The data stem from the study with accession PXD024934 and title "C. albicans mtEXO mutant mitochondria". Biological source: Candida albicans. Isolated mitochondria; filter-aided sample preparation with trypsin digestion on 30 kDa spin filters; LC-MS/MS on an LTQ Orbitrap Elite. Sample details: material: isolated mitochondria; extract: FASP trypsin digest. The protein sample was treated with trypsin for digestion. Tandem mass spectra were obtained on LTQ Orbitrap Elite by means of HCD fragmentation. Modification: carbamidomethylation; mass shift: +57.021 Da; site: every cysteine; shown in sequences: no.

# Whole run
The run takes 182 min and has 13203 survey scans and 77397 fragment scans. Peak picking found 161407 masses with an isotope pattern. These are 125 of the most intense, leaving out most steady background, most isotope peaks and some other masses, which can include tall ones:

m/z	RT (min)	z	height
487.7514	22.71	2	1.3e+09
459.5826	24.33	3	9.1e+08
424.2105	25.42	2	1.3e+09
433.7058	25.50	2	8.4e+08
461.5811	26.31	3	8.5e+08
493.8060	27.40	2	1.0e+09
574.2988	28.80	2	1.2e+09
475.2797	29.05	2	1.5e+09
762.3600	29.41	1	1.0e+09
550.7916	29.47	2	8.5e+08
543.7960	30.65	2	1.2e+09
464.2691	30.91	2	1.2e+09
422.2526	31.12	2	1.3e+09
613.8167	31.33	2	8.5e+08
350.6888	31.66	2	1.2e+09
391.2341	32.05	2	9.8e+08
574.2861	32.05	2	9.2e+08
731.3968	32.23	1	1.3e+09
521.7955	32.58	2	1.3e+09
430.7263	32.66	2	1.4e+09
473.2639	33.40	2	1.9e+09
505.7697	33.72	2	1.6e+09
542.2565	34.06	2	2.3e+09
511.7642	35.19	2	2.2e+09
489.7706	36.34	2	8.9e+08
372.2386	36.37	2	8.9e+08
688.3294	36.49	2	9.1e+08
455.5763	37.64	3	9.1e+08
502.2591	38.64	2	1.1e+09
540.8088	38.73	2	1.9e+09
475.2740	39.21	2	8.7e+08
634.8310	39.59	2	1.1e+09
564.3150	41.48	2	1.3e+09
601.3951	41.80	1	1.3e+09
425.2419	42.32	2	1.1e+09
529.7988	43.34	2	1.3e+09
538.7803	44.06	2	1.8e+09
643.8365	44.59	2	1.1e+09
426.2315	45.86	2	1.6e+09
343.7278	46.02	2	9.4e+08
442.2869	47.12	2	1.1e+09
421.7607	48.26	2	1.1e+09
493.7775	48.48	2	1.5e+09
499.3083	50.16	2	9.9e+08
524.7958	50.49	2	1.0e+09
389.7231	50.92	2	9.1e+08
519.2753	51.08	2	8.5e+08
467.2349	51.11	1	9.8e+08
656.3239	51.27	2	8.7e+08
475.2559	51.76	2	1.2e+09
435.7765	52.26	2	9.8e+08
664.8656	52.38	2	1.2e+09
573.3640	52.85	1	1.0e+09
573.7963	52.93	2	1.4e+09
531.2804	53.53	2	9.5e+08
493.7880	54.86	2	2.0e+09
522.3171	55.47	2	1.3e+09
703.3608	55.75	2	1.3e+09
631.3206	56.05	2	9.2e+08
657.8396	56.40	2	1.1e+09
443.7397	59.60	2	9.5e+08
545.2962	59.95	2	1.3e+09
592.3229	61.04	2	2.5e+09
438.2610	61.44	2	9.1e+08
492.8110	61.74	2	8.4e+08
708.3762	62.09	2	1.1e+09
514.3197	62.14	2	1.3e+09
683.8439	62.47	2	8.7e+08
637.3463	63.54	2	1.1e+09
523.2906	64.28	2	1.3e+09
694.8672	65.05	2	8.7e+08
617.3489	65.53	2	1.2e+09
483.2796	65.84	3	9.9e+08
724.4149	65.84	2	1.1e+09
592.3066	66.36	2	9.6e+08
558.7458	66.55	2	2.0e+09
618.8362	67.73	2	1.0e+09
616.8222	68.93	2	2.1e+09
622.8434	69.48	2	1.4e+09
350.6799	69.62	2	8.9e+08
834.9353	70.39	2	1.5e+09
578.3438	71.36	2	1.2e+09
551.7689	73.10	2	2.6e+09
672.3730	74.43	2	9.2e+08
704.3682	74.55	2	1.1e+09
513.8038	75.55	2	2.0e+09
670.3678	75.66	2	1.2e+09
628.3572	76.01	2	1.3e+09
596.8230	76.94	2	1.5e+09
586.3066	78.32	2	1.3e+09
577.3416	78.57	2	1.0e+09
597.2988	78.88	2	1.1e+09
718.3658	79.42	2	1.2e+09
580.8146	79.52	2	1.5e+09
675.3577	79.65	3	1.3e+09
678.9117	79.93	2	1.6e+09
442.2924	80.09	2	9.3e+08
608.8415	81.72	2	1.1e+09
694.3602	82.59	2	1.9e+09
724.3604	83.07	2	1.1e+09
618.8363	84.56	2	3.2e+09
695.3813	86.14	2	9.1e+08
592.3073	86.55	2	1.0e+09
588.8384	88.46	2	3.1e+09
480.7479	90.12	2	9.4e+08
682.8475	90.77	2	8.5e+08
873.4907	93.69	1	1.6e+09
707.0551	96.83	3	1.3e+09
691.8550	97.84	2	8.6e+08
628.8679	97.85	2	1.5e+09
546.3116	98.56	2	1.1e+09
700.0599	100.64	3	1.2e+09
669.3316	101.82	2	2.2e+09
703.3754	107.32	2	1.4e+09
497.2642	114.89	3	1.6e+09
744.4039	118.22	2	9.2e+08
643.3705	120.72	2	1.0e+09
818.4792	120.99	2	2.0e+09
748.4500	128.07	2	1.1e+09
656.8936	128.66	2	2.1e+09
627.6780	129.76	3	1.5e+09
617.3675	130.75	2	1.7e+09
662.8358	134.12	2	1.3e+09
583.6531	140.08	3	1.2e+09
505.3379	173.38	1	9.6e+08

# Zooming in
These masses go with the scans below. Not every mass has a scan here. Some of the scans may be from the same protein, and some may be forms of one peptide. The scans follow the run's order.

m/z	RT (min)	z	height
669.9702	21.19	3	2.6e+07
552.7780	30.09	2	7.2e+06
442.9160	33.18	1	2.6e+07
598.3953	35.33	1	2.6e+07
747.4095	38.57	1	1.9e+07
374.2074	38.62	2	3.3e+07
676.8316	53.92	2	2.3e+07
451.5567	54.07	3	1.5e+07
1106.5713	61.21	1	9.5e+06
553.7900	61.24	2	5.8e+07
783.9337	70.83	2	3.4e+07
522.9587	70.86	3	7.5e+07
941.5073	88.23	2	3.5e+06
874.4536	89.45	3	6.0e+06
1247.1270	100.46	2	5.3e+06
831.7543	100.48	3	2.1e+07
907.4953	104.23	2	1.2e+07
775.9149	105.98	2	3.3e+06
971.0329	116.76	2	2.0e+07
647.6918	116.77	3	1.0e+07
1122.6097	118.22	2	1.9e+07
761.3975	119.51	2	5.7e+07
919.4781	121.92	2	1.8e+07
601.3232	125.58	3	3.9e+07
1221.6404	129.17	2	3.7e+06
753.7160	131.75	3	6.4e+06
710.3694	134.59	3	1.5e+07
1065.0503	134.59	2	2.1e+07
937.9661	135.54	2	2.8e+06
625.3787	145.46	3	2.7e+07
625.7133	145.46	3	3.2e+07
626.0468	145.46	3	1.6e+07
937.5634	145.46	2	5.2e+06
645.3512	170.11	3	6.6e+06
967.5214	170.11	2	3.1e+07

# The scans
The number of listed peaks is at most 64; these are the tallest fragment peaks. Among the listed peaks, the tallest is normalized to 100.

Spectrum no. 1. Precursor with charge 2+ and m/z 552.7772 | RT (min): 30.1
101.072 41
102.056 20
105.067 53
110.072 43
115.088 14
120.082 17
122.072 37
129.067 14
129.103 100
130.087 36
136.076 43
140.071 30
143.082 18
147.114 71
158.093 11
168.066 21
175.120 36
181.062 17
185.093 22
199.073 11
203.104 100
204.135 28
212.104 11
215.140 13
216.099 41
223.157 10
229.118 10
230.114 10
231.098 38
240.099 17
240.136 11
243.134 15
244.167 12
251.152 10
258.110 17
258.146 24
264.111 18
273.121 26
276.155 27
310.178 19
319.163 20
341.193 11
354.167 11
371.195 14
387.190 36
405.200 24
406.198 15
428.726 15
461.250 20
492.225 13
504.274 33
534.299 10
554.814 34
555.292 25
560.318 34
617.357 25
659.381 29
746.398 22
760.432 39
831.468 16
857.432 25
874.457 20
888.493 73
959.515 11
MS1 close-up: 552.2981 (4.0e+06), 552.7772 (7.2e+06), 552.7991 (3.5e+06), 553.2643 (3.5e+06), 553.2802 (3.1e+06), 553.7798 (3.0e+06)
Peptide: TEQELVEEK, very strong
Protein: RNA-binding ribosome biosynthesis protein (MAK21, Q5ANI8)
Annotation: [(101.072, "Imm-Q"), (102.056, "Imm-E"), (129.103, "y1-H2O"), (130.087, "y1-NH3"), (147.114, "y1"), (203.104, "a2"), (231.098, "b2"), (258.146, "y2-H2O"), (276.155, "y2"), (371.195, "QEL internal"), (387.190, "y3-H2O"), (405.200, "y3"), (428.726, "y7-H2O++"), (504.274, "y4"), (617.357, "y5"), (746.398, "y6"), (857.432, "y7-NH3"), (874.457, "y7")]
Likely co-fragmented peptide: SQGATVVTGGAR (2+, m/z 552.30): y1 175.120, b2 216.099, b3 273.121, y5 461.250, y6 560.318, y8 760.432, y9 831.468, y10 888.493

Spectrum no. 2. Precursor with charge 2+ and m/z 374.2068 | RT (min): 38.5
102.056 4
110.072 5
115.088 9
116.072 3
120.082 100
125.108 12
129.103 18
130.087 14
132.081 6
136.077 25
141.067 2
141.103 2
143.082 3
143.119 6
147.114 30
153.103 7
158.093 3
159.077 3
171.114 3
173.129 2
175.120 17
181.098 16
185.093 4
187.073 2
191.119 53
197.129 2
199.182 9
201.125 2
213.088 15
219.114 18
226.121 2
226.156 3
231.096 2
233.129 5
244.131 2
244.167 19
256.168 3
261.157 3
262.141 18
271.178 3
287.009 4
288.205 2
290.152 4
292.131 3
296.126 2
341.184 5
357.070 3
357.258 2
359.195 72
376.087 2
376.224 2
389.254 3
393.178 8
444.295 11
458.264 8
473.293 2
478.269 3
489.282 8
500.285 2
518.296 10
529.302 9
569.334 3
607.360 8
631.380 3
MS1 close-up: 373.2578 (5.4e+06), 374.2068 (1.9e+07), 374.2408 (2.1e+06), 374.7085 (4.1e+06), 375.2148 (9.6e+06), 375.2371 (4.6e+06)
Peptide: AFAVPDK, very strong
Protein: Pyruvate decarboxylase (PDC11, P83779)
Annotation: [(120.082, "Imm-F"), (129.103, "y1-H2O"), (130.087, "y1-NH3"), (143.119, "AV-CO internal"), (147.114, "y1"), (171.114, "AV internal"), (185.093, "PD-CO internal"), (191.119, "a2"), (197.129, "VP internal"), (213.088, "PD internal"), (219.114, "b2"), (244.131, "y2-H2O"), (262.141, "y2"), (290.152, "b3"), (341.184, "y3-H2O"), (359.195, "y3"), (458.264, "y4"), (529.302, "y5")]

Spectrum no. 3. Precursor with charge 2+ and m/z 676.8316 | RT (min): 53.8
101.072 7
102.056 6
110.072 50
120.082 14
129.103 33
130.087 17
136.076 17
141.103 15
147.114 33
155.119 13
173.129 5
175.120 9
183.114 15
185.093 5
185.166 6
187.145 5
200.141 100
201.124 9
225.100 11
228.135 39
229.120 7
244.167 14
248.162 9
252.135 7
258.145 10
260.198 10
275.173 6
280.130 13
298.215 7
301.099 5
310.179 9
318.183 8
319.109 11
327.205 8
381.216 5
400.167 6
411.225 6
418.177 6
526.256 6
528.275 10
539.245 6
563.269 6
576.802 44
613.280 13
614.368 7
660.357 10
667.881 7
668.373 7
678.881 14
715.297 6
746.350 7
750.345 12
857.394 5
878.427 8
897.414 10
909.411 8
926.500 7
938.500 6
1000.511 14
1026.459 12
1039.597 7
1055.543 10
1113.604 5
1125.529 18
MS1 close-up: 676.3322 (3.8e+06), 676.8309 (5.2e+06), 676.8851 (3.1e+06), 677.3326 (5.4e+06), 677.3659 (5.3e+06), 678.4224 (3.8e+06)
Peptide: NIVEFHSDYTK, very strong
Protein: Pyruvate decarboxylase (PDC11, P83779)
Annotation: [(102.056, "Imm-E"), (110.072, "Imm-H"), (120.082, "Imm-F"), (129.103, "y1-H2O"), (130.087, "y1-NH3"), (136.076, "Imm-Y"), (147.114, "y1"), (200.141, "a2"), (201.124, "VE-CO internal"), (225.100, "HS internal"), (228.135, "b2"), (229.120, "VE internal"), (248.162, "y2"), (310.179, "b3-NH3"), (327.205, "b3"), (411.225, "y3"), (526.256, "y4"), (563.269, "y9++"), (613.280, "y5"), (750.345, "y6"), (897.414, "y7"), (1026.459, "y8"), (1125.529, "y9")]

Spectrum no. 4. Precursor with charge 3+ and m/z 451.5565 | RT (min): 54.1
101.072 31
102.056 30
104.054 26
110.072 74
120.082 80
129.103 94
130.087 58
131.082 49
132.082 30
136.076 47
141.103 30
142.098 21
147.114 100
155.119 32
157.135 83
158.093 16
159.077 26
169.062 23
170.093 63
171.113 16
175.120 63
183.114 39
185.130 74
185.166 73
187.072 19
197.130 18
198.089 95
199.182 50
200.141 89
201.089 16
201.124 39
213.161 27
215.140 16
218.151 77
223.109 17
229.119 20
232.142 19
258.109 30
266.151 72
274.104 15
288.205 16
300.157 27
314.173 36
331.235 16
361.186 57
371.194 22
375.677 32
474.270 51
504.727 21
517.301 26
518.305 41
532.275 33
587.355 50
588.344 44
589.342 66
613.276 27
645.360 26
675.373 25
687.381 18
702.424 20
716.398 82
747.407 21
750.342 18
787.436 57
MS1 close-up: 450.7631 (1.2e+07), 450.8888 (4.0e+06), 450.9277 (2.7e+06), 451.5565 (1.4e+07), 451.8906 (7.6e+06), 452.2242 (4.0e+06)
Same neutral mass as scan 3, in a different charge state and at about the same time. Recurring here: that scan's y1, y5 and y6.
Peptide: NIVEFHSDYTK, strong
Protein: Pyruvate decarboxylase (PDC11, P83779)
Annotation: [(102.056, "Imm-E"), (110.072, "Imm-H"), (120.082, "Imm-F"), (129.103, "y1-H2O"), (130.087, "y1-NH3"), (136.076, "Imm-Y"), (147.114, "y1"), (200.141, "a2"), (375.677, "y6++"), (504.727, "y8-H2O++"), (613.276, "y5"), (750.342, "y6")]

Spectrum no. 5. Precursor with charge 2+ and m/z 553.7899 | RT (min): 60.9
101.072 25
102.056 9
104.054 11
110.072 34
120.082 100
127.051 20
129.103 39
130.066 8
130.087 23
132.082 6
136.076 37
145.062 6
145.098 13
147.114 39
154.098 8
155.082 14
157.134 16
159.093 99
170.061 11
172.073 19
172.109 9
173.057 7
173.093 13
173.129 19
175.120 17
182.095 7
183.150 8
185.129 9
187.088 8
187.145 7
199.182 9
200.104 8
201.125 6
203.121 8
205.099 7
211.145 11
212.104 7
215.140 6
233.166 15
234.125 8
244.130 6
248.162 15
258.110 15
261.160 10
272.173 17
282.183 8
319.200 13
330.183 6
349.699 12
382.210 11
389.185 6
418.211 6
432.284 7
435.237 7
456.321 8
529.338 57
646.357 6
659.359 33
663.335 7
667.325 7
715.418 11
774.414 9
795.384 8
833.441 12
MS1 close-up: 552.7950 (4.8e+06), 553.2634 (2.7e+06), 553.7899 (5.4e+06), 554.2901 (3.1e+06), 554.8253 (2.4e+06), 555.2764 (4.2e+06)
Peptide: QATFPGVQMK, strong
Protein: Pyruvate decarboxylase (PDC11, P83779)
Annotation: [(101.072, "a1"), (104.054, "Imm-M"), (120.082, "Imm-F"), (129.103, "y1-H2O"), (130.087, "y1-NH3"), (147.114, "y1"), (172.109, "a2"), (182.095, "b2-H2O"), (200.104, "b2"), (330.183, "y6++"), (382.210, "PGVQ internal"), (389.185, "y3-NH3"), (659.359, "y6")]

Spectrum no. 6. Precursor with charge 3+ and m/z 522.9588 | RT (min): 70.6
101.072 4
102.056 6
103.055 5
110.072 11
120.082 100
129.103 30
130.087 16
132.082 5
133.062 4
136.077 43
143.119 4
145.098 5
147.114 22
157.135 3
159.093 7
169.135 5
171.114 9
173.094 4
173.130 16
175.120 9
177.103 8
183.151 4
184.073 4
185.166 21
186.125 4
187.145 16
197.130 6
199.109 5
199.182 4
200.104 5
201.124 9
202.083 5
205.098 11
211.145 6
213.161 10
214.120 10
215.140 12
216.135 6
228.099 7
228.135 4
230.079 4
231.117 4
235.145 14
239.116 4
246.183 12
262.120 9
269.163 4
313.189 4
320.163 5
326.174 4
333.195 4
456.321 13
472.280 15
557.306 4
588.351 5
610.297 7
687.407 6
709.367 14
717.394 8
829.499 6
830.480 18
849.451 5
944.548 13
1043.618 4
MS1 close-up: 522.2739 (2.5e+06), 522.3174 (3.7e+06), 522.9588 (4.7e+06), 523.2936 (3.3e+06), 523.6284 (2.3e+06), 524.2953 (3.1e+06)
Peptide: FGGVYVGSLSKPEVK, very strong
Protein: Pyruvate decarboxylase (PDC11, P83779)
Annotation: [(102.056, "Imm-E"), (120.082, "Imm-F"), (129.103, "y1-H2O"), (130.087, "y1-NH3"), (136.077, "Imm-Y"), (147.114, "y1"), (177.103, "a2"), (205.098, "b2"), (214.120, "GGV internal"), (246.183, "y2"), (262.120, "b3"), (313.189, "SKP internal"), (320.163, "GVY internal"), (326.174, "PEV internal"), (472.280, "y4"), (687.407, "y6"), (944.548, "y9"), (1043.618, "y10")]

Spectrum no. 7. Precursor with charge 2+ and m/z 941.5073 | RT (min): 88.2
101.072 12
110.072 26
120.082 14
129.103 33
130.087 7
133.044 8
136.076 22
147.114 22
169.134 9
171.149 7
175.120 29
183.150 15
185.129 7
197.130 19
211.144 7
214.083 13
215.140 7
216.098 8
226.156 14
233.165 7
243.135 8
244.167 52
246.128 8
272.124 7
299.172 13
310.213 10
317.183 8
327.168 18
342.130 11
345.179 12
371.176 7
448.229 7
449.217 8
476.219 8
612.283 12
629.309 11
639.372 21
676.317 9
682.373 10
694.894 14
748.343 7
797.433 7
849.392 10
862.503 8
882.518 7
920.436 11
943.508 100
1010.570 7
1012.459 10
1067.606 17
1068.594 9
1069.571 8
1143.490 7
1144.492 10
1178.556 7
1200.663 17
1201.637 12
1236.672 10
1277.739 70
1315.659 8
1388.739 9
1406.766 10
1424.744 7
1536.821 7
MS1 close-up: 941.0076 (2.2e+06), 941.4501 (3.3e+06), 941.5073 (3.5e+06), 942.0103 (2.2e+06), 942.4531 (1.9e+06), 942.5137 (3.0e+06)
Peptide: GSSIMQPLGGAHTGSLLVR via the M+1 peak, strong
Protein: RNA-binding ribosome biosynthesis protein (MAK21, Q5ANI8)
Annotation: [(101.072, "Imm-Q"), (110.072, "Imm-H"), (175.120, "y1"), (214.083, "b3-H2O"), (299.172, "LGGA internal"), (317.183, "a4"), (327.168, "b4-H2O"), (345.179, "b4"), (476.219, "b5"), (639.372, "y13++"), (694.894, "y14-NH3++"), (882.518, "y8"), (1010.570, "y10"), (1067.606, "y11"), (1277.739, "y13")]

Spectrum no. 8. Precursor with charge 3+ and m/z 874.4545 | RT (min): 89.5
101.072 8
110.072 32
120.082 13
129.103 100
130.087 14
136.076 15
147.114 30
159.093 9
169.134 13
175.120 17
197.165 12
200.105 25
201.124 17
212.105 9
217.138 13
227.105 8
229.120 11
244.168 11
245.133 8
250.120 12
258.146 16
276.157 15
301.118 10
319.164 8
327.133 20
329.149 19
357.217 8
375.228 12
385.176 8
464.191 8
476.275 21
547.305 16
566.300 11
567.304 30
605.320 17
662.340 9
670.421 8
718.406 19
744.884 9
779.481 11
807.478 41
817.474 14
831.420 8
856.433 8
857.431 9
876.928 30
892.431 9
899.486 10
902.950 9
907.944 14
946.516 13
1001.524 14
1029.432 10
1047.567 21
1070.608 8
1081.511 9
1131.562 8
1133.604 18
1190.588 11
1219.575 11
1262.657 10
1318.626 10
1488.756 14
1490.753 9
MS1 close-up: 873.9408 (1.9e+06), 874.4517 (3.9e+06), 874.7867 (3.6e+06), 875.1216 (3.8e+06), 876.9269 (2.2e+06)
Peptide: KIDLSLHPNDPESQTEVIETVEK, very strong
Protein: Pyruvate decarboxylase (PDC11, P83779)
Annotation: [(101.072, "Imm-Q"), (110.072, "Imm-H"), (129.103, "y1-H2O"), (130.087, "y1-NH3"), (147.114, "y1"), (201.124, "LS internal"), (212.105, "PN internal"), (227.105, "PE internal"), (229.120, "ID internal"), (258.146, "y2-H2O"), (276.157, "y2"), (327.133, "PND internal"), (357.217, "b3"), (375.228, "y3"), (464.191, "HPND internal"), (476.275, "y4"), (567.304, "b10++"), (605.320, "y5"), (670.421, "b6"), (718.406, "y6"), (744.884, "y13++"), (779.481, "a7"), (807.478, "b7"), (817.474, "y7"), (902.950, "b16++"), (907.944, "y16++"), (946.516, "y8"), (1047.567, "y9"), (1133.604, "b10"), (1190.588, "y21++"), (1262.657, "y11"), (1488.756, "y13")]

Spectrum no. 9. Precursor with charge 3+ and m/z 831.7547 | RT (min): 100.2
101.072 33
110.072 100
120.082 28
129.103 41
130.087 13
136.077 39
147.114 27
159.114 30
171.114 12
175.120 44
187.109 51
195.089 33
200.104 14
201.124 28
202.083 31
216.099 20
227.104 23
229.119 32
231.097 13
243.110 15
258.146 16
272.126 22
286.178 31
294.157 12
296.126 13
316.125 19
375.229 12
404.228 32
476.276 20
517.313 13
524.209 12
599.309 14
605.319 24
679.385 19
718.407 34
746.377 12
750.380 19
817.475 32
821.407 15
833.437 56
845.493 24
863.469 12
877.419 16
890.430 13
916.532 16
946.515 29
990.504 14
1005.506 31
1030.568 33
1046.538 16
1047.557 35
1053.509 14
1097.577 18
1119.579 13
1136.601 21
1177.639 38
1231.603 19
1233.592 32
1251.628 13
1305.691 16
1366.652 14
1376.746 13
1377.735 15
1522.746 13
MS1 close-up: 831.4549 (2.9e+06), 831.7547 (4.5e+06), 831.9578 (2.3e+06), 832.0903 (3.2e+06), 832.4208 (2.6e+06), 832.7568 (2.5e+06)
Relative to scan 8, the neutral mass is about 128.10 Da lighter. The peaks in common include that scan's y1, y3, y4, y5, y6, y7, y8 and y9. Shifted by that mass: that scan's b3 to 229.119 (b2 here), b7 to 679.385 (b6 here), b10 to 1005.506 (b9 here).
Peptide: IDLSLHPNDPESQTEVIETVEK, very strong
Protein: Pyruvate decarboxylase (PDC11, P83779)
Annotation: [(101.072, "Imm-Q"), (110.072, "Imm-H"), (129.103, "y1-H2O"), (130.087, "y1-NH3"), (147.114, "y1"), (201.124, "a2"), (229.119, "b2"), (258.146, "y2-H2O"), (294.157, "y5-H2O++"), (375.229, "y3"), (476.276, "y4"), (605.319, "y5"), (679.385, "b6"), (718.407, "y6"), (817.475, "y7"), (946.515, "y8"), (1005.506, "b9"), (1047.557, "y9"), (1231.603, "b11")]
Likely co-fragmented peptide: SNNINEIMFWHTR (2+, m/z 831.40): y1 175.120, b2 202.083, b3 316.125, y4 599.309, y5 746.377, y6 877.419, y7 990.504, y9 1233.592

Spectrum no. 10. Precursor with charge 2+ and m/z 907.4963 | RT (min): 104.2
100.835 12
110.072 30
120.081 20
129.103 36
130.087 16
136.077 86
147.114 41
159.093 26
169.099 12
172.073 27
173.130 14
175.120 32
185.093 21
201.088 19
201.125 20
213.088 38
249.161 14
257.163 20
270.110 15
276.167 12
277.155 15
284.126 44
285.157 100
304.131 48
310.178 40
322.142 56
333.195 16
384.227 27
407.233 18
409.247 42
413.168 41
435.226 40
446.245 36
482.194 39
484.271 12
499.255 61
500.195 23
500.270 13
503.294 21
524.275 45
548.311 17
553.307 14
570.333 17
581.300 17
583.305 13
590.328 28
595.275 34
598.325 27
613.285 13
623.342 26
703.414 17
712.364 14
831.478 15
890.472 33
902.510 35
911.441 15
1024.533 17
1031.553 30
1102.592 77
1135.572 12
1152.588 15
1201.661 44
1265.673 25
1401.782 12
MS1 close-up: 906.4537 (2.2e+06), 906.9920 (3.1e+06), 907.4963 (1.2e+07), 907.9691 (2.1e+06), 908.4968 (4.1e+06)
Peptide: ASYLILQLEQAHPAMK via the M+1 peak, very strong
Protein: RNA-binding ribosome biosynthesis protein (MAK21, Q5ANI8)
Annotation: [(110.072, "Imm-H"), (129.103, "y1-H2O"), (130.087, "y1-NH3"), (136.077, "Imm-Y"), (147.114, "y1"), (304.131, "b3-H2O"), (322.142, "b3"), (407.233, "a4"), (435.226, "b4"), (446.245, "y4"), (499.255, "QLEQ internal"), (548.311, "b5"), (583.305, "y5"), (911.441, "y8"), (1024.533, "y9"), (1135.572, "y10-NH3"), (1152.588, "y10"), (1265.673, "y11")]

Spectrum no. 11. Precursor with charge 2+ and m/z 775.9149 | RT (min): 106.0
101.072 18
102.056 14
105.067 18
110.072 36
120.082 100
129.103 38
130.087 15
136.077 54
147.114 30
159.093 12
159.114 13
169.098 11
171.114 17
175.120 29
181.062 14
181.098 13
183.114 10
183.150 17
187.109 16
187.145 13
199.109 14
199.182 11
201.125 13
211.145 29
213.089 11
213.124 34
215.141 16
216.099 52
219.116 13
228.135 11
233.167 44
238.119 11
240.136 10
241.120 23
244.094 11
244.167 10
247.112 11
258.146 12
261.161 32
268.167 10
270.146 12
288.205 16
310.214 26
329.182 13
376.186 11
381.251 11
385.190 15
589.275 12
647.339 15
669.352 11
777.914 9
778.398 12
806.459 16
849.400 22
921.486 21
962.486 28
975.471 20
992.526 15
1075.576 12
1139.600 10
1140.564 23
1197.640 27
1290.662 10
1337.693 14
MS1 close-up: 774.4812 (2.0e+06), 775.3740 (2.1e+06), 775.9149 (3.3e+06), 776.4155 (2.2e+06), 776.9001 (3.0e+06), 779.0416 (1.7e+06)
Peptide: FLSQILSDGTLNDK, strong
Protein: RNA-binding ribosome biosynthesis protein (MAK21, Q5ANI8)
Annotation: [(101.072, "Imm-Q"), (120.082, "Imm-F"), (129.103, "y1-H2O"), (130.087, "y1-NH3"), (147.114, "y1"), (233.167, "a2"), (261.161, "b2"), (329.182, "LSQ internal"), (376.186, "y3"), (647.339, "y6"), (849.400, "y8"), (962.486, "y9"), (1075.576, "y10"), (1290.662, "y12")]

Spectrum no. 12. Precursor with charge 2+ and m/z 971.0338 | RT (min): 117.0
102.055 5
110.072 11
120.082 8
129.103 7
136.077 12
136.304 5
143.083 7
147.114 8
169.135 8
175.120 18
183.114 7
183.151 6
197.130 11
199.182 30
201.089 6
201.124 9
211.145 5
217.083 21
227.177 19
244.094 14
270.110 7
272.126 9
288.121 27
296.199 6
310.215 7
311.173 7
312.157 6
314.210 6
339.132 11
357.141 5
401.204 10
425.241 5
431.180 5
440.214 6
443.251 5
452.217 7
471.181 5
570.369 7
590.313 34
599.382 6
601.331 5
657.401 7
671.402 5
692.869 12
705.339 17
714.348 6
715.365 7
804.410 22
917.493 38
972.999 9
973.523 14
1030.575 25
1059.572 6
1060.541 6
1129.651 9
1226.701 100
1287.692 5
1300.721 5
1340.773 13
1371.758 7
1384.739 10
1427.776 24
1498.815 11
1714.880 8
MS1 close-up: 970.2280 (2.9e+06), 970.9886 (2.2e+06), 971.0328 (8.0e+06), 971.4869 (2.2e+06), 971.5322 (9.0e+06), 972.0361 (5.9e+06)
Peptide: LISEASNPVILVDACAIR, very strong
Protein: Pyruvate decarboxylase (PDC11, P83779)
Annotation: [(102.055, "Imm-E"), (169.135, "PV-CO internal"), (175.120, "y1"), (183.114, "IS-H2O internal"), (197.130, "PV internal"), (199.182, "a2"), (201.089, "EA internal"), (201.124, "IS internal"), (217.083, "SE internal"), (227.177, "b2"), (270.110, "SEA-H2O internal"), (288.121, "SEA internal"), (296.199, "b3-H2O"), (310.215, "PVI internal"), (311.173, "NPV internal"), (314.210, "b3"), (401.204, "ISEA internal"), (425.241, "b4-H2O"), (443.251, "b4"), (590.313, "y5"), (705.339, "y6"), (715.365, "b7"), (804.410, "y7"), (917.493, "y8"), (1030.575, "y9"), (1129.651, "y10"), (1226.701, "y11"), (1427.776, "y13"), (1498.815, "y14"), (1714.880, "y16")]
Likely co-fragmented peptide: AAELSVALQSTVDSPLNVK (2+, m/z 971.53): b2 143.083, y1 147.114, b3 272.126, y5 570.369, y6 657.401, y10 1059.572, y12 1300.721, y13 1371.758

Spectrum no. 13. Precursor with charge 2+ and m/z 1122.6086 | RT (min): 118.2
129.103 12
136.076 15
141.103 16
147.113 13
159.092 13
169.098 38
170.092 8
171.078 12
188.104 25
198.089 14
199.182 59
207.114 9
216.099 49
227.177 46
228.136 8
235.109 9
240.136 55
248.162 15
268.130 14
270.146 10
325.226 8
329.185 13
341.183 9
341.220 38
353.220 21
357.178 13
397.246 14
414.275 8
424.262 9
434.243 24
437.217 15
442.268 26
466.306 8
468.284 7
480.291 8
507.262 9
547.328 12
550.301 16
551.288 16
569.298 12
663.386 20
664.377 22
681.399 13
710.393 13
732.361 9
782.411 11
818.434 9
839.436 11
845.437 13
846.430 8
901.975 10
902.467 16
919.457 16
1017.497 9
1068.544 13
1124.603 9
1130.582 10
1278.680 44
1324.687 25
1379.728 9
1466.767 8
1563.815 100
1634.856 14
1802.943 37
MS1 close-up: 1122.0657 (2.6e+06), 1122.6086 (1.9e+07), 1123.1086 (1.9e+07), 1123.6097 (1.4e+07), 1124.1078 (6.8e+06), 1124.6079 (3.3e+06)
Peptide: LINTPAAPSTPLTQEYLWTK, very strong
Protein: Pyruvate decarboxylase (PDC11, P83779)
Annotation: [(129.103, "y1-H2O"), (136.076, "Imm-Y"), (141.103, "PA-CO internal"), (147.113, "y1"), (159.092, "Imm-W"), (169.098, "PA internal"), (188.104, "NT-CO internal"), (198.089, "NT-H2O internal"), (199.182, "a2"), (216.099, "NT internal"), (227.177, "b2"), (228.136, "IN internal"), (240.136, "PAA internal"), (248.162, "y2"), (270.146, "TPA internal"), (329.185, "INT internal"), (341.183, "TPAA internal"), (341.220, "b3"), (357.178, "APST internal"), (414.275, "a4"), (424.262, "b4-H2O"), (434.243, "y3"), (442.268, "b4"), (547.328, "y4"), (569.298, "PLTQE internal"), (663.386, "b7-H2O"), (664.377, "b7-NH3"), (681.399, "b7"), (710.393, "y5"), (732.361, "PLTQEY internal"), (782.411, "y13++"), (839.436, "y6"), (901.975, "y16++"), (1068.544, "y8"), (1278.680, "y10"), (1379.728, "y11"), (1466.767, "y12"), (1563.815, "y13"), (1634.856, "y14"), (1802.943, "y16")]

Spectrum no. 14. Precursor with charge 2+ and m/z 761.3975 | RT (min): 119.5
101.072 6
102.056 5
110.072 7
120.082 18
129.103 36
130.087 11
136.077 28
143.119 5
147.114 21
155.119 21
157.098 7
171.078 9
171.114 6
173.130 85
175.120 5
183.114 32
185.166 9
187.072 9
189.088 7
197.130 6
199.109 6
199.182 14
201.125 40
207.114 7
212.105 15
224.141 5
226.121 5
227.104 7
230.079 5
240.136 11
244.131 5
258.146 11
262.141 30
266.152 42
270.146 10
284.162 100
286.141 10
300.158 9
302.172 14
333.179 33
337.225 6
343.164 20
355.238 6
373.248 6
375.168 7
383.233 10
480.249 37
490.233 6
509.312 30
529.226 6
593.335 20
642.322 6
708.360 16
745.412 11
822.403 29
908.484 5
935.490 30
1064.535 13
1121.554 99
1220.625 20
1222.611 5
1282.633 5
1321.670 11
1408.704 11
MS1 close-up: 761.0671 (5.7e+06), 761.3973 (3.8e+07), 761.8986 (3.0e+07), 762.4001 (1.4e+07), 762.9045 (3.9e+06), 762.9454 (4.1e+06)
Peptide: ISTVGELNDLFADK, very strong
Protein: Pyruvate decarboxylase (PDC11, P83779)
Annotation: [(102.056, "Imm-E"), (120.082, "Imm-F"), (129.103, "y1-H2O"), (130.087, "y1-NH3"), (147.114, "y1"), (157.098, "VG internal"), (171.078, "ST-H2O internal"), (173.130, "a2"), (183.114, "b2-H2O"), (187.072, "GE internal"), (189.088, "ST internal"), (201.125, "b2"), (230.079, "ND internal"), (240.136, "TVG-H2O internal"), (244.131, "y2-H2O"), (258.146, "TVG internal"), (262.141, "y2"), (284.162, "b3-H2O"), (286.141, "VGE internal"), (300.158, "GEL internal"), (302.172, "b3"), (333.179, "y3"), (343.164, "LND internal"), (383.233, "b4-H2O"), (480.249, "y4"), (490.233, "NDLF internal"), (593.335, "y5"), (708.360, "y6"), (822.403, "y7"), (935.490, "y8"), (1064.535, "y9"), (1121.554, "y10"), (1220.625, "y11"), (1321.670, "y12"), (1408.704, "y13")]

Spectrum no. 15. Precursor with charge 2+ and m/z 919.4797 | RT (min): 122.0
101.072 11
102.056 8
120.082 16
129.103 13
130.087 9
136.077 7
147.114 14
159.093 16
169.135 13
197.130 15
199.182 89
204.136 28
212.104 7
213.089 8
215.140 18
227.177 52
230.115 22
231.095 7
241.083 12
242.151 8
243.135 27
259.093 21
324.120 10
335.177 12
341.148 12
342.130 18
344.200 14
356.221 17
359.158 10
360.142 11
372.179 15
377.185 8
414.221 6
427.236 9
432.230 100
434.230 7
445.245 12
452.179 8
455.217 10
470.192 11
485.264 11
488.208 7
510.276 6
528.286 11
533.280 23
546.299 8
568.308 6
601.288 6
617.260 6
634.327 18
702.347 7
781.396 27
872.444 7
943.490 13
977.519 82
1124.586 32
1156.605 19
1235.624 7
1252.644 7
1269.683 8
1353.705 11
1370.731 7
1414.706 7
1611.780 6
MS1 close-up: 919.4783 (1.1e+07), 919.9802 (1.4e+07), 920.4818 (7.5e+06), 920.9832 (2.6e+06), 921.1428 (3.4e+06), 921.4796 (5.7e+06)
Peptide: LIEETQFPVFTTPMGK, very strong
Protein: Pyruvate decarboxylase (PDC11, P83779)
Annotation: [(101.072, "Imm-Q"), (102.056, "Imm-E"), (120.082, "Imm-F"), (129.103, "y1-H2O"), (130.087, "y1-NH3"), (147.114, "y1"), (169.135, "PV-CO internal"), (197.130, "PV internal"), (199.182, "a2"), (204.136, "y2"), (212.104, "TQ-H2O internal"), (215.140, "IE-CO internal"), (227.177, "b2"), (230.115, "TQ internal"), (241.083, "EE-H2O internal"), (243.135, "IE internal"), (259.093, "EE internal"), (335.177, "y3"), (341.148, "ETQ-H2O internal"), (342.130, "EET-H2O internal"), (344.200, "FPV internal"), (356.221, "b3"), (359.158, "ETQ internal"), (360.142, "EET internal"), (372.179, "IEE internal"), (377.185, "TQF internal"), (414.221, "y4-H2O"), (432.230, "y4"), (445.245, "PVFT internal"), (485.264, "b4"), (533.280, "y5"), (546.299, "PVFTT internal"), (634.327, "y6"), (781.396, "y7"), (977.519, "y9"), (1124.586, "y10"), (1235.624, "y11-NH3"), (1252.644, "y11"), (1353.705, "y12"), (1611.780, "y14")]

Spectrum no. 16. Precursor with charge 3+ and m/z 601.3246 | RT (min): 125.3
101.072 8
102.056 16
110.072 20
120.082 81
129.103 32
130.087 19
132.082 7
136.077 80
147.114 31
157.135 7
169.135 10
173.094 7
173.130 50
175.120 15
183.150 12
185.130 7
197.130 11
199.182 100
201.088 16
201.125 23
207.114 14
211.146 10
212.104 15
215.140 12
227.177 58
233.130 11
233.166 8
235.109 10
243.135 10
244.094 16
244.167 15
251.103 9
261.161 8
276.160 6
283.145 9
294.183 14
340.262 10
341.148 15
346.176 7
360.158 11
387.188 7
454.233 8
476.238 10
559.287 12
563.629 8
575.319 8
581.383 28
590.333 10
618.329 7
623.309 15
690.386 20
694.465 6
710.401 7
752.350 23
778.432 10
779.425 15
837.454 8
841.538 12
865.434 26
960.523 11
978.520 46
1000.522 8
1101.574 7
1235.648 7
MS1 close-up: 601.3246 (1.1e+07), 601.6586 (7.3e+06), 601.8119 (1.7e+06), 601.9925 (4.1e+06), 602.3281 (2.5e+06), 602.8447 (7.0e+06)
Peptide: LPNEIFQSHLDTLFK, strong
Protein: RNA-binding ribosome biosynthesis protein (MAK21, Q5ANI8)
Annotation: [(101.072, "Imm-Q"), (102.056, "Imm-E"), (110.072, "Imm-H"), (120.082, "Imm-F"), (129.103, "y1-H2O"), (130.087, "y1-NH3"), (147.114, "y1"), (183.150, "a2"), (211.146, "b2"), (294.183, "y2"), (454.233, "b4"), (563.629, "y14+++"), (618.329, "y10++"), (960.523, "y8"), (1235.648, "y10")]

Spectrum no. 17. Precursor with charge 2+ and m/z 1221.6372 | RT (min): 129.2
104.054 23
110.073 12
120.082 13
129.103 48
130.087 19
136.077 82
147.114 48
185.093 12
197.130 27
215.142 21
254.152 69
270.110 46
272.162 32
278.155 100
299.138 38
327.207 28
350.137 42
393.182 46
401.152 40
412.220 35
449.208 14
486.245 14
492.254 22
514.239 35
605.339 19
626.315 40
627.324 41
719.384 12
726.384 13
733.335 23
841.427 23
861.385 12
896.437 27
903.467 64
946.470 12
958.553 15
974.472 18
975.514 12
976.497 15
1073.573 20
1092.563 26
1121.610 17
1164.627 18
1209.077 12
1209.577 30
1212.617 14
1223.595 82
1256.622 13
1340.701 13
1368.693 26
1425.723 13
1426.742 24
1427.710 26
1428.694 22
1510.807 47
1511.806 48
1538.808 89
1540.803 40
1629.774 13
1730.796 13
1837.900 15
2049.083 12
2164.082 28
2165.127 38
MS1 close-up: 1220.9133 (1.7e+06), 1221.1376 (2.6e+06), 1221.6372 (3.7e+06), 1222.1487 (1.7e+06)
Peptide: DAYVYQRPVYIGLPSNLVDMK via the M+1 peak, very strong
Protein: Pyruvate decarboxylase (PDC11, P83779)
Annotation: [(104.054, "Imm-M"), (129.103, "y1-H2O"), (130.087, "y1-NH3"), (136.077, "Imm-Y"), (147.114, "y1"), (278.155, "y2"), (299.138, "PSN internal"), (327.207, "NLV internal"), (350.137, "b3"), (393.182, "y3"), (412.220, "LPSN internal"), (449.208, "b4"), (492.254, "y4"), (605.339, "y5"), (626.315, "PSNLVD internal"), (627.324, "PSNLVD internal 13C"), (719.384, "y6"), (896.437, "b7"), (903.467, "y8"), (975.514, "b17++"), (1073.573, "y10"), (1092.563, "b9"), (1212.617, "prec-NH3++"), (1340.701, "a11"), (1368.693, "b11"), (1425.723, "b12"), (1510.807, "a13"), (1511.806, "a13 13C"), (1538.808, "b13"), (2049.083, "b18")]

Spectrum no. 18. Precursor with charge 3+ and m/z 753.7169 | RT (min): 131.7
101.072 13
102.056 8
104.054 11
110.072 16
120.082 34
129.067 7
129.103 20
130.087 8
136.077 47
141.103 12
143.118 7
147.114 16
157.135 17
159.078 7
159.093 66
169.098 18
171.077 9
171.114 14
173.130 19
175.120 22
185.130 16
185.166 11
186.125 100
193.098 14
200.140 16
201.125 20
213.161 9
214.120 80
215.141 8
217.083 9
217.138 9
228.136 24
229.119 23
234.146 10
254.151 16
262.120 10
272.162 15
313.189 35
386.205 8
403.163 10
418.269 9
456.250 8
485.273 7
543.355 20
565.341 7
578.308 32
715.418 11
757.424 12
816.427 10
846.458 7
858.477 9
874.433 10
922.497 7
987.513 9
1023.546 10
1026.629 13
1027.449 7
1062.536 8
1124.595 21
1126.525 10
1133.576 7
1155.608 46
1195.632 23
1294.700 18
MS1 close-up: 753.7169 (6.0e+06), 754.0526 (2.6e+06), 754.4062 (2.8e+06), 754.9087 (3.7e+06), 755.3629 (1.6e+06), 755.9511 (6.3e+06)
Peptide: TDWFNIVEVPAETPEKLDR, strong
Protein: RNA-binding ribosome biosynthesis protein (MAK21, Q5ANI8)
Annotation: [(102.056, "Imm-E"), (120.082, "Imm-F"), (159.093, "Imm-W"), (175.120, "y1"), (217.083, "b2"), (386.205, "y3-NH3"), (403.163, "b3"), (456.250, "NIVE internal"), (578.308, "y10++"), (757.424, "y6"), (846.458, "y15-H2O++"), (858.477, "y7"), (987.513, "y8"), (1155.608, "y10")]
Likely co-fragmented peptide: NVVATTEDLFALSK (2+, m/z 754.41): y1 147.114, b2 214.120, y2 234.146, b3 313.189, y4 418.269, b5 485.273, y5 565.341, y8 922.497, y9 1023.546, y10 1124.595, y11 1195.632, y12 1294.700

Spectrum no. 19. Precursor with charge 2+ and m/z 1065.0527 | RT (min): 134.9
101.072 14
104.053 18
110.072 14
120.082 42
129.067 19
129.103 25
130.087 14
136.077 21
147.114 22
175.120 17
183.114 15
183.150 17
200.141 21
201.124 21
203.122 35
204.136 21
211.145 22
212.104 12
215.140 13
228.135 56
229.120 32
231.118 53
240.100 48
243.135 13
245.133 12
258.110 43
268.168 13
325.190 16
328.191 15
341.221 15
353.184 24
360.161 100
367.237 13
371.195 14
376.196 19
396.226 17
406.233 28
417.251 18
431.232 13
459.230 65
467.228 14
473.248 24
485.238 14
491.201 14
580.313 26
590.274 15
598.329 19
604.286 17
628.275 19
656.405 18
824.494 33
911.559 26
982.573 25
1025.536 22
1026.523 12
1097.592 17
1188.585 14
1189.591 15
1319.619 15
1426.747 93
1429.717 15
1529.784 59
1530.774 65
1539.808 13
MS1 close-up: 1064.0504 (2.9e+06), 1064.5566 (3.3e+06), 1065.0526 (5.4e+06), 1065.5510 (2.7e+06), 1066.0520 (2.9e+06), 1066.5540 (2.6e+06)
Peptide: MVEVMLPTMDAPANLVAQAK, strong
Protein: Pyruvate decarboxylase (PDC11, P83779)
Annotation: [(101.072, "Imm-Q"), (104.053, "Imm-M"), (129.103, "y1-H2O"), (130.087, "y1-NH3"), (147.114, "y1"), (200.141, "y2-H2O"), (201.124, "y2-NH3"), (203.122, "a2"), (231.118, "b2"), (328.191, "VEV internal"), (360.161, "b3"), (396.226, "PANL internal"), (417.251, "y4"), (431.232, "a4"), (459.230, "b4"), (473.248, "EVML internal"), (590.274, "b5"), (982.573, "y10"), (1097.592, "y11"), (1426.747, "y14")]

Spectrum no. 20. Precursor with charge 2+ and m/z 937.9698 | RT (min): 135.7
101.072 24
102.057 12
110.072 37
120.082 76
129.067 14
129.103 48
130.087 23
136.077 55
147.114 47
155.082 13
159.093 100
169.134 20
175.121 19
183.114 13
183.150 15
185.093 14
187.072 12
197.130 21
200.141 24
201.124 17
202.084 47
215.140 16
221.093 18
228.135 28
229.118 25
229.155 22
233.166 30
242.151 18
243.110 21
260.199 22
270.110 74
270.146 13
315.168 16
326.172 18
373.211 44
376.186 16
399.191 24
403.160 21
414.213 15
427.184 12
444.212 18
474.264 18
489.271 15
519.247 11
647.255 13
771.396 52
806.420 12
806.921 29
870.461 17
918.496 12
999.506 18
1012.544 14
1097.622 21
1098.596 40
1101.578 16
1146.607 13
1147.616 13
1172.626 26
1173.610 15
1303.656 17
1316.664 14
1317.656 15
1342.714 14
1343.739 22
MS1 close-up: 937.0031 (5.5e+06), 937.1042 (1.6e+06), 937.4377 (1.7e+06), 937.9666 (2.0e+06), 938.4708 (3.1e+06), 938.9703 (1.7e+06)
Relative to scan 18, this peptide measures about 384.20 Da lighter. The peaks in common include scan 18's b3. Shifted by that mass: that scan's y6 to 373.211 (y3 here), y7 to 474.264 (y4 here), y10 to 771.396 (y7 here).
Peptide: TDWFNIVEVPAETPEK, strong
Protein: RNA-binding ribosome biosynthesis protein (MAK21, Q5ANI8)
Annotation: [(102.057, "Imm-E"), (120.082, "Imm-F"), (129.103, "y1-H2O"), (130.087, "y1-NH3"), (147.114, "y1"), (159.093, "Imm-W"), (326.172, "EVP internal"), (373.211, "y3"), (399.191, "PAET internal"), (403.160, "b3"), (474.264, "y4"), (647.255, "b5-NH3"), (771.396, "y7"), (870.461, "y8"), (999.506, "y9")]

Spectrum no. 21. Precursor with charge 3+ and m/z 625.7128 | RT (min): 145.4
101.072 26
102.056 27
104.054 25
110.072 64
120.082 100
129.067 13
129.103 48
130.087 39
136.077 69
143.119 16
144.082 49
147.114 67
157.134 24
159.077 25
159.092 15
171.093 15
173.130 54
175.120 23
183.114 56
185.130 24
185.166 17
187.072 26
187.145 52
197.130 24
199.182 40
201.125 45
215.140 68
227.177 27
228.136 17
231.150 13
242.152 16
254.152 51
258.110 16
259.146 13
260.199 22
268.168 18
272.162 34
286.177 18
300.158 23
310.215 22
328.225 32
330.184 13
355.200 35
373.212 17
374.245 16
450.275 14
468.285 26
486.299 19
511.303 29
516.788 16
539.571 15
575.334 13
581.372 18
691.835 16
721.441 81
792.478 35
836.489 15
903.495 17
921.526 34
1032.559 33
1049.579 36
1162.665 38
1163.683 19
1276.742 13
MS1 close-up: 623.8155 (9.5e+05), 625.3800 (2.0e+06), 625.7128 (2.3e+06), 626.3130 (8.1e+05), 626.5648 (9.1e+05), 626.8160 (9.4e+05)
Peptide: ISALTLLIQEAPLHNLK via the M+1 peak, very strong
Protein: RNA-binding ribosome biosynthesis protein (MAK21, Q5ANI8)
Annotation: [(101.072, "Imm-Q"), (102.056, "Imm-E"), (110.072, "Imm-H"), (129.103, "y1-H2O"), (130.087, "y1-NH3"), (147.114, "y1"), (157.134, "AL-CO internal"), (159.077, "SA internal"), (173.130, "a2"), (183.114, "b2-H2O"), (185.130, "AL internal"), (187.145, "LT-CO internal"), (197.130, "LT-H2O internal"), (199.182, "LL-CO internal"), (201.125, "b2"), (215.140, "LT internal"), (227.177, "LL internal"), (228.136, "NL internal"), (242.152, "IQ internal"), (254.152, "b3-H2O"), (258.110, "QE internal"), (260.199, "y2"), (268.168, "ALT-H2O internal"), (272.162, "b3"), (286.177, "ALT internal"), (310.215, "LTL-H2O internal"), (328.225, "LTL internal"), (373.212, "SALT internal"), (374.245, "y3"), (468.285, "b5-H2O"), (486.299, "b5"), (511.303, "y4"), (575.334, "PLHNL internal"), (581.372, "b6-H2O"), (721.441, "y6"), (792.478, "y7"), (921.526, "y8"), (1032.559, "y9-NH3"), (1049.579, "y9"), (1162.665, "y10")]

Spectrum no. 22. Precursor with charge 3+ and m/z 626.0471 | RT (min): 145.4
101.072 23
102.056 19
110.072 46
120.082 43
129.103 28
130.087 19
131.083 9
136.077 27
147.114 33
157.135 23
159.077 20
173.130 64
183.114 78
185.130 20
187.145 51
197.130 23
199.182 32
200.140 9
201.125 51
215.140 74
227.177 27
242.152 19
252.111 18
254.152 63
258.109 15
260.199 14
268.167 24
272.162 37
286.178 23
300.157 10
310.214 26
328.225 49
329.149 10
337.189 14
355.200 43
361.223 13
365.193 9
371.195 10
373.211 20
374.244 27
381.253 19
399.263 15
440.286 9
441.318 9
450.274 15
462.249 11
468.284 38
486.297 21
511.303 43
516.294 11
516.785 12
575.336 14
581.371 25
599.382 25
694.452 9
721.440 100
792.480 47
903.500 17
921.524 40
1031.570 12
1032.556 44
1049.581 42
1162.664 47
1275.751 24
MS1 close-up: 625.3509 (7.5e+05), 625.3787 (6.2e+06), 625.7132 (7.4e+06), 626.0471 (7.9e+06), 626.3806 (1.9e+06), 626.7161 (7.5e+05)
Peptide: ISALTLLIQEAPLHNLK via the M+2 peak, very strong
Protein: RNA-binding ribosome biosynthesis protein (MAK21, Q5ANI8)
Annotation: [(101.072, "Imm-Q"), (102.056, "Imm-E"), (110.072, "Imm-H"), (129.103, "y1-H2O"), (130.087, "y1-NH3"), (131.083, "SA-CO internal"), (147.114, "y1"), (157.135, "AL-CO internal"), (159.077, "SA internal"), (173.130, "a2"), (183.114, "b2-H2O"), (185.130, "AL internal"), (187.145, "LT-CO internal"), (197.130, "LT-H2O internal"), (199.182, "LL-CO internal"), (201.125, "b2"), (215.140, "LT internal"), (227.177, "LL internal"), (242.152, "IQ internal"), (252.111, "HN internal"), (254.152, "b3-H2O"), (258.109, "QE internal"), (260.199, "y2"), (268.167, "ALT-H2O internal"), (272.162, "b3"), (286.178, "ALT internal"), (310.214, "LTL-H2O internal"), (328.225, "LTL internal"), (329.149, "QEA internal"), (361.223, "y6++"), (365.193, "LHN internal"), (371.195, "IQE internal"), (373.211, "SALT internal"), (374.244, "y3"), (399.263, "ALTL internal"), (462.249, "PLHN internal"), (468.284, "b5-H2O"), (486.297, "b5"), (511.303, "y4"), (516.294, "y9-H2O++"), (516.785, "y9-NH3++"), (575.336, "PLHNL internal"), (581.371, "b6-H2O"), (599.382, "b6"), (694.452, "b7-H2O"), (721.440, "y6"), (792.480, "y7"), (921.524, "y8"), (1031.570, "y9-H2O"), (1032.556, "y9-NH3"), (1049.581, "y9"), (1162.664, "y10"), (1275.751, "y11")]

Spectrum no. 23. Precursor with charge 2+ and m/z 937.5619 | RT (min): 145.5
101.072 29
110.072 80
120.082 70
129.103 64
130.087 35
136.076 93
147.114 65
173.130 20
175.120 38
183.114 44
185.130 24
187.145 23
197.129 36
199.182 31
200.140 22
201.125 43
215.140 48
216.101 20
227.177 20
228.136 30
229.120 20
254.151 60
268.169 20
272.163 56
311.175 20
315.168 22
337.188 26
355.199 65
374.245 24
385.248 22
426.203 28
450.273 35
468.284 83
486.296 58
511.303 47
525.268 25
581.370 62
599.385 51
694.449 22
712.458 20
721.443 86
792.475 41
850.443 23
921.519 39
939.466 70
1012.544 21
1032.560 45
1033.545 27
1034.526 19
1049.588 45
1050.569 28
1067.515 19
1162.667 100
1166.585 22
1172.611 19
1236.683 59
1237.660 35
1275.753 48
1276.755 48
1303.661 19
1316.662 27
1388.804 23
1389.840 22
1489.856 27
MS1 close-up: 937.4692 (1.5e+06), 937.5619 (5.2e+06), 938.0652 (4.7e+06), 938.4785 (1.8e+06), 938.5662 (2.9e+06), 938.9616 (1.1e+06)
Peptide: ISALTLLIQEAPLHNLK, very strong
Protein: RNA-binding ribosome biosynthesis protein (MAK21, Q5ANI8)
Annotation: [(101.072, "Imm-Q"), (110.072, "Imm-H"), (129.103, "y1-H2O"), (130.087, "y1-NH3"), (147.114, "y1"), (173.130, "a2"), (183.114, "b2-H2O"), (185.130, "AL internal"), (187.145, "LT-CO internal"), (197.129, "LT-H2O internal"), (199.182, "LL-CO internal"), (200.140, "NL-CO internal"), (201.125, "b2"), (215.140, "LT internal"), (227.177, "LL internal"), (228.136, "NL internal"), (254.151, "b3-H2O"), (272.163, "b3"), (374.245, "y3"), (385.248, "b4"), (426.203, "QEAP internal"), (468.284, "b5-H2O"), (486.296, "b5"), (511.303, "y4"), (581.370, "b6-H2O"), (599.385, "b6"), (694.449, "b7-H2O"), (712.458, "b7"), (721.443, "y6"), (792.475, "y7"), (921.519, "y8"), (1032.560, "y9-NH3"), (1049.588, "y9"), (1162.667, "y10"), (1275.753, "y11"), (1276.755, "y11 13C")]

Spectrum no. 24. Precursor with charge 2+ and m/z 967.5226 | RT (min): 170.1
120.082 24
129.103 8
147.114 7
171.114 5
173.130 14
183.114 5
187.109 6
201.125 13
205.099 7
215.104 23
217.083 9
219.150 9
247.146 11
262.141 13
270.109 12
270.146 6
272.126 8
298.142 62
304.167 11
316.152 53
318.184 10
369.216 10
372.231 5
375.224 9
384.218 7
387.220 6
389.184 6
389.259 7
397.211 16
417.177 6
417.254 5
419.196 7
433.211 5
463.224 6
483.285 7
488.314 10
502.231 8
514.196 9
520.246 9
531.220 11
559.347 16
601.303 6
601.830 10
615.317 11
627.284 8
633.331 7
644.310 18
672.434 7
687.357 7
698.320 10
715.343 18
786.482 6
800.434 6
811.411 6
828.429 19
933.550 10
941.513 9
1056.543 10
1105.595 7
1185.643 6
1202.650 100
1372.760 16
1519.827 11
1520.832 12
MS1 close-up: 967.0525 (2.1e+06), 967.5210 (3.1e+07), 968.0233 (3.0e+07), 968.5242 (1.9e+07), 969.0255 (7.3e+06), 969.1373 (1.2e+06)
Peptide: VDTVFGLPGDFNLALLDK, very strong
Protein: Pyruvate decarboxylase (PDC11, P83779)
Annotation: [(120.082, "Imm-F"), (129.103, "y1-H2O"), (147.114, "y1"), (171.114, "GL internal"), (173.130, "TV-CO internal"), (183.114, "TV-H2O internal"), (187.109, "a2"), (201.125, "TV internal"), (205.099, "FG internal"), (215.104, "b2"), (217.083, "DT internal"), (219.150, "VF-CO internal"), (247.146, "VF internal"), (262.141, "y2"), (270.109, "PGD internal"), (298.142, "b3-H2O"), (304.167, "VFG internal"), (316.152, "b3"), (318.184, "FGL internal"), (375.224, "y3"), (397.211, "b4-H2O"), (417.177, "PGDF internal"), (417.254, "VFGL internal"), (463.224, "DTVF internal"), (488.314, "y4"), (531.220, "PGDFN internal"), (559.347, "y5"), (601.303, "b6-H2O"), (601.830, "y11++"), (644.310, "PGDFNL internal"), (672.434, "y6"), (786.482, "y7"), (933.550, "y8"), (1105.595, "y10"), (1202.650, "y11"), (1372.760, "y13"), (1519.827, "y14"), (1520.832, "y14 13C")]

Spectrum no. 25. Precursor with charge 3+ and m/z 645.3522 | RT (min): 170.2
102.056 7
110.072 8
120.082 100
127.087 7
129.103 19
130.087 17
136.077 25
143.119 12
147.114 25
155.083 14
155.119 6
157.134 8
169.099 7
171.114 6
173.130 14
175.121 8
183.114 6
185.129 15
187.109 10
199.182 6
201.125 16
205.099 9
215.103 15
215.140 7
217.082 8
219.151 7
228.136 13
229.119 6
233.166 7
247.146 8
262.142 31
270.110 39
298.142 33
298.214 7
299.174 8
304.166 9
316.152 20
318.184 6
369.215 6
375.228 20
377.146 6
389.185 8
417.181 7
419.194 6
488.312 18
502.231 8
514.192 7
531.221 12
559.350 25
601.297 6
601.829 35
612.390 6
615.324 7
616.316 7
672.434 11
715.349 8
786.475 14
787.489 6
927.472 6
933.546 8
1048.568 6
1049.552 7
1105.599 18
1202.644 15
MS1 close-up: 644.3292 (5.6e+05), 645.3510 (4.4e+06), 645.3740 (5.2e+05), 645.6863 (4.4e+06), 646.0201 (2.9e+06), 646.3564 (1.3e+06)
The same neutral mass as scan 24, at another charge and at about the same time. Shared peaks include that scan's y4, y5, y6, y7, y8, y10, y11 and y11++.
Peptide: VDTVFGLPGDFNLALLDK, very strong
Protein: Pyruvate decarboxylase (PDC11, P83779)
Annotation: [(120.082, "Imm-F"), (127.087, "PG-CO internal"), (129.103, "y1-H2O"), (130.087, "y1-NH3"), (143.119, "GL-CO internal"), (147.114, "y1"), (155.083, "PG internal"), (157.134, "LA-CO internal"), (171.114, "GL internal"), (173.130, "TV-CO internal"), (183.114, "TV-H2O internal"), (185.129, "LA internal"), (187.109, "a2"), (201.125, "TV internal"), (205.099, "FG internal"), (215.103, "b2"), (217.082, "DT internal"), (219.151, "VF-CO internal"), (228.136, "NL internal"), (229.119, "LD internal"), (247.146, "VF internal"), (262.142, "y2"), (270.110, "PGD internal"), (298.142, "b3-H2O"), (298.214, "LAL internal"), (299.174, "NLA internal"), (304.166, "VFG internal"), (316.152, "b3"), (318.184, "FGL internal"), (375.228, "y3"), (377.146, "DFN internal"), (417.181, "PGDF internal"), (488.312, "y4"), (531.221, "PGDFN internal"), (559.350, "y5"), (601.297, "b6-H2O"), (601.829, "y11++"), (672.434, "y6"), (786.475, "y7"), (933.546, "y8"), (1048.568, "y9"), (1105.599, "y10"), (1202.644, "y11")]

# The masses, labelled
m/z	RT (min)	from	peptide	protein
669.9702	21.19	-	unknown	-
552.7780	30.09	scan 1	TEQELVEEK	MAK21
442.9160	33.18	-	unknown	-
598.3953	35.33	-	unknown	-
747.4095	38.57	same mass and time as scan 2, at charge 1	AFAVPDK	PDC11
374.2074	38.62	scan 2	AFAVPDK	PDC11
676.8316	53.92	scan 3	NIVEFHSDYTK	PDC11
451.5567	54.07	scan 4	NIVEFHSDYTK	PDC11
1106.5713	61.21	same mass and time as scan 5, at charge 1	QATFPGVQMK	PDC11
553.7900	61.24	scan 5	QATFPGVQMK	PDC11
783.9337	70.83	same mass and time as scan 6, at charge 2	FGGVYVGSLSKPEVK	PDC11
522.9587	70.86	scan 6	FGGVYVGSLSKPEVK	PDC11
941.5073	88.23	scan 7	GSSIMQPLGGAHTGSLLVR via the M+1 peak	MAK21
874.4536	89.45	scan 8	KIDLSLHPNDPESQTEVIETVEK	PDC11
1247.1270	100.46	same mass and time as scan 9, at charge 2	IDLSLHPNDPESQTEVIETVEK	PDC11
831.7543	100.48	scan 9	IDLSLHPNDPESQTEVIETVEK	PDC11
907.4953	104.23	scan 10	ASYLILQLEQAHPAMK via the M+1 peak	MAK21
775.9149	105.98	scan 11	FLSQILSDGTLNDK	MAK21
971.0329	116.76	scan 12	LISEASNPVILVDACAIR	PDC11
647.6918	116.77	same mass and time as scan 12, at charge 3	LISEASNPVILVDACAIR	PDC11
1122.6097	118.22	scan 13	LINTPAAPSTPLTQEYLWTK	PDC11
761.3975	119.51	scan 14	ISTVGELNDLFADK	PDC11
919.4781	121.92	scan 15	LIEETQFPVFTTPMGK	PDC11
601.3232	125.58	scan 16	LPNEIFQSHLDTLFK	MAK21
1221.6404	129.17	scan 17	DAYVYQRPVYIGLPSNLVDMK via the M+1 peak	PDC11
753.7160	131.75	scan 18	TDWFNIVEVPAETPEKLDR	MAK21
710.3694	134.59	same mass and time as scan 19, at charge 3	MVEVMLPTMDAPANLVAQAK	PDC11
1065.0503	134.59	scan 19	MVEVMLPTMDAPANLVAQAK	PDC11
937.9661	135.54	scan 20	TDWFNIVEVPAETPEK	MAK21
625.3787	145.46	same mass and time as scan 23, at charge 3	ISALTLLIQEAPLHNLK	MAK21
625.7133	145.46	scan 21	ISALTLLIQEAPLHNLK via the M+1 peak	MAK21
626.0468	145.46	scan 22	ISALTLLIQEAPLHNLK via the M+2 peak	MAK21
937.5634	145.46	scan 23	ISALTLLIQEAPLHNLK	MAK21
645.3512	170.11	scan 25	VDTVFGLPGDFNLALLDK	PDC11
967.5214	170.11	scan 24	VDTVFGLPGDFNLALLDK	PDC11

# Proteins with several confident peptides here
- Scans 1, 7, 10, 11, 16, 18, 20, 21, 22 and 23: 8 peptides of RNA-binding ribosome biosynthesis protein (MAK21, Q5ANI8). These scans cover residues 230-248, 282-312, 439-454, 556-564, 585-599 and 818-836 of its 1066 residues.
- Scans 2, 3, 4, 5, 6, 8, 9, 12, 13, 14, 15, 17, 19, 24 and 25: 13 peptides of Pyruvate decarboxylase (PDC11, P83779). These scans cover residues 19-36, 157-177, 186-226, 236-251, 261-275, 307-317, 320-329, 357-376, 516-536 and 539-558 of its 567 residues.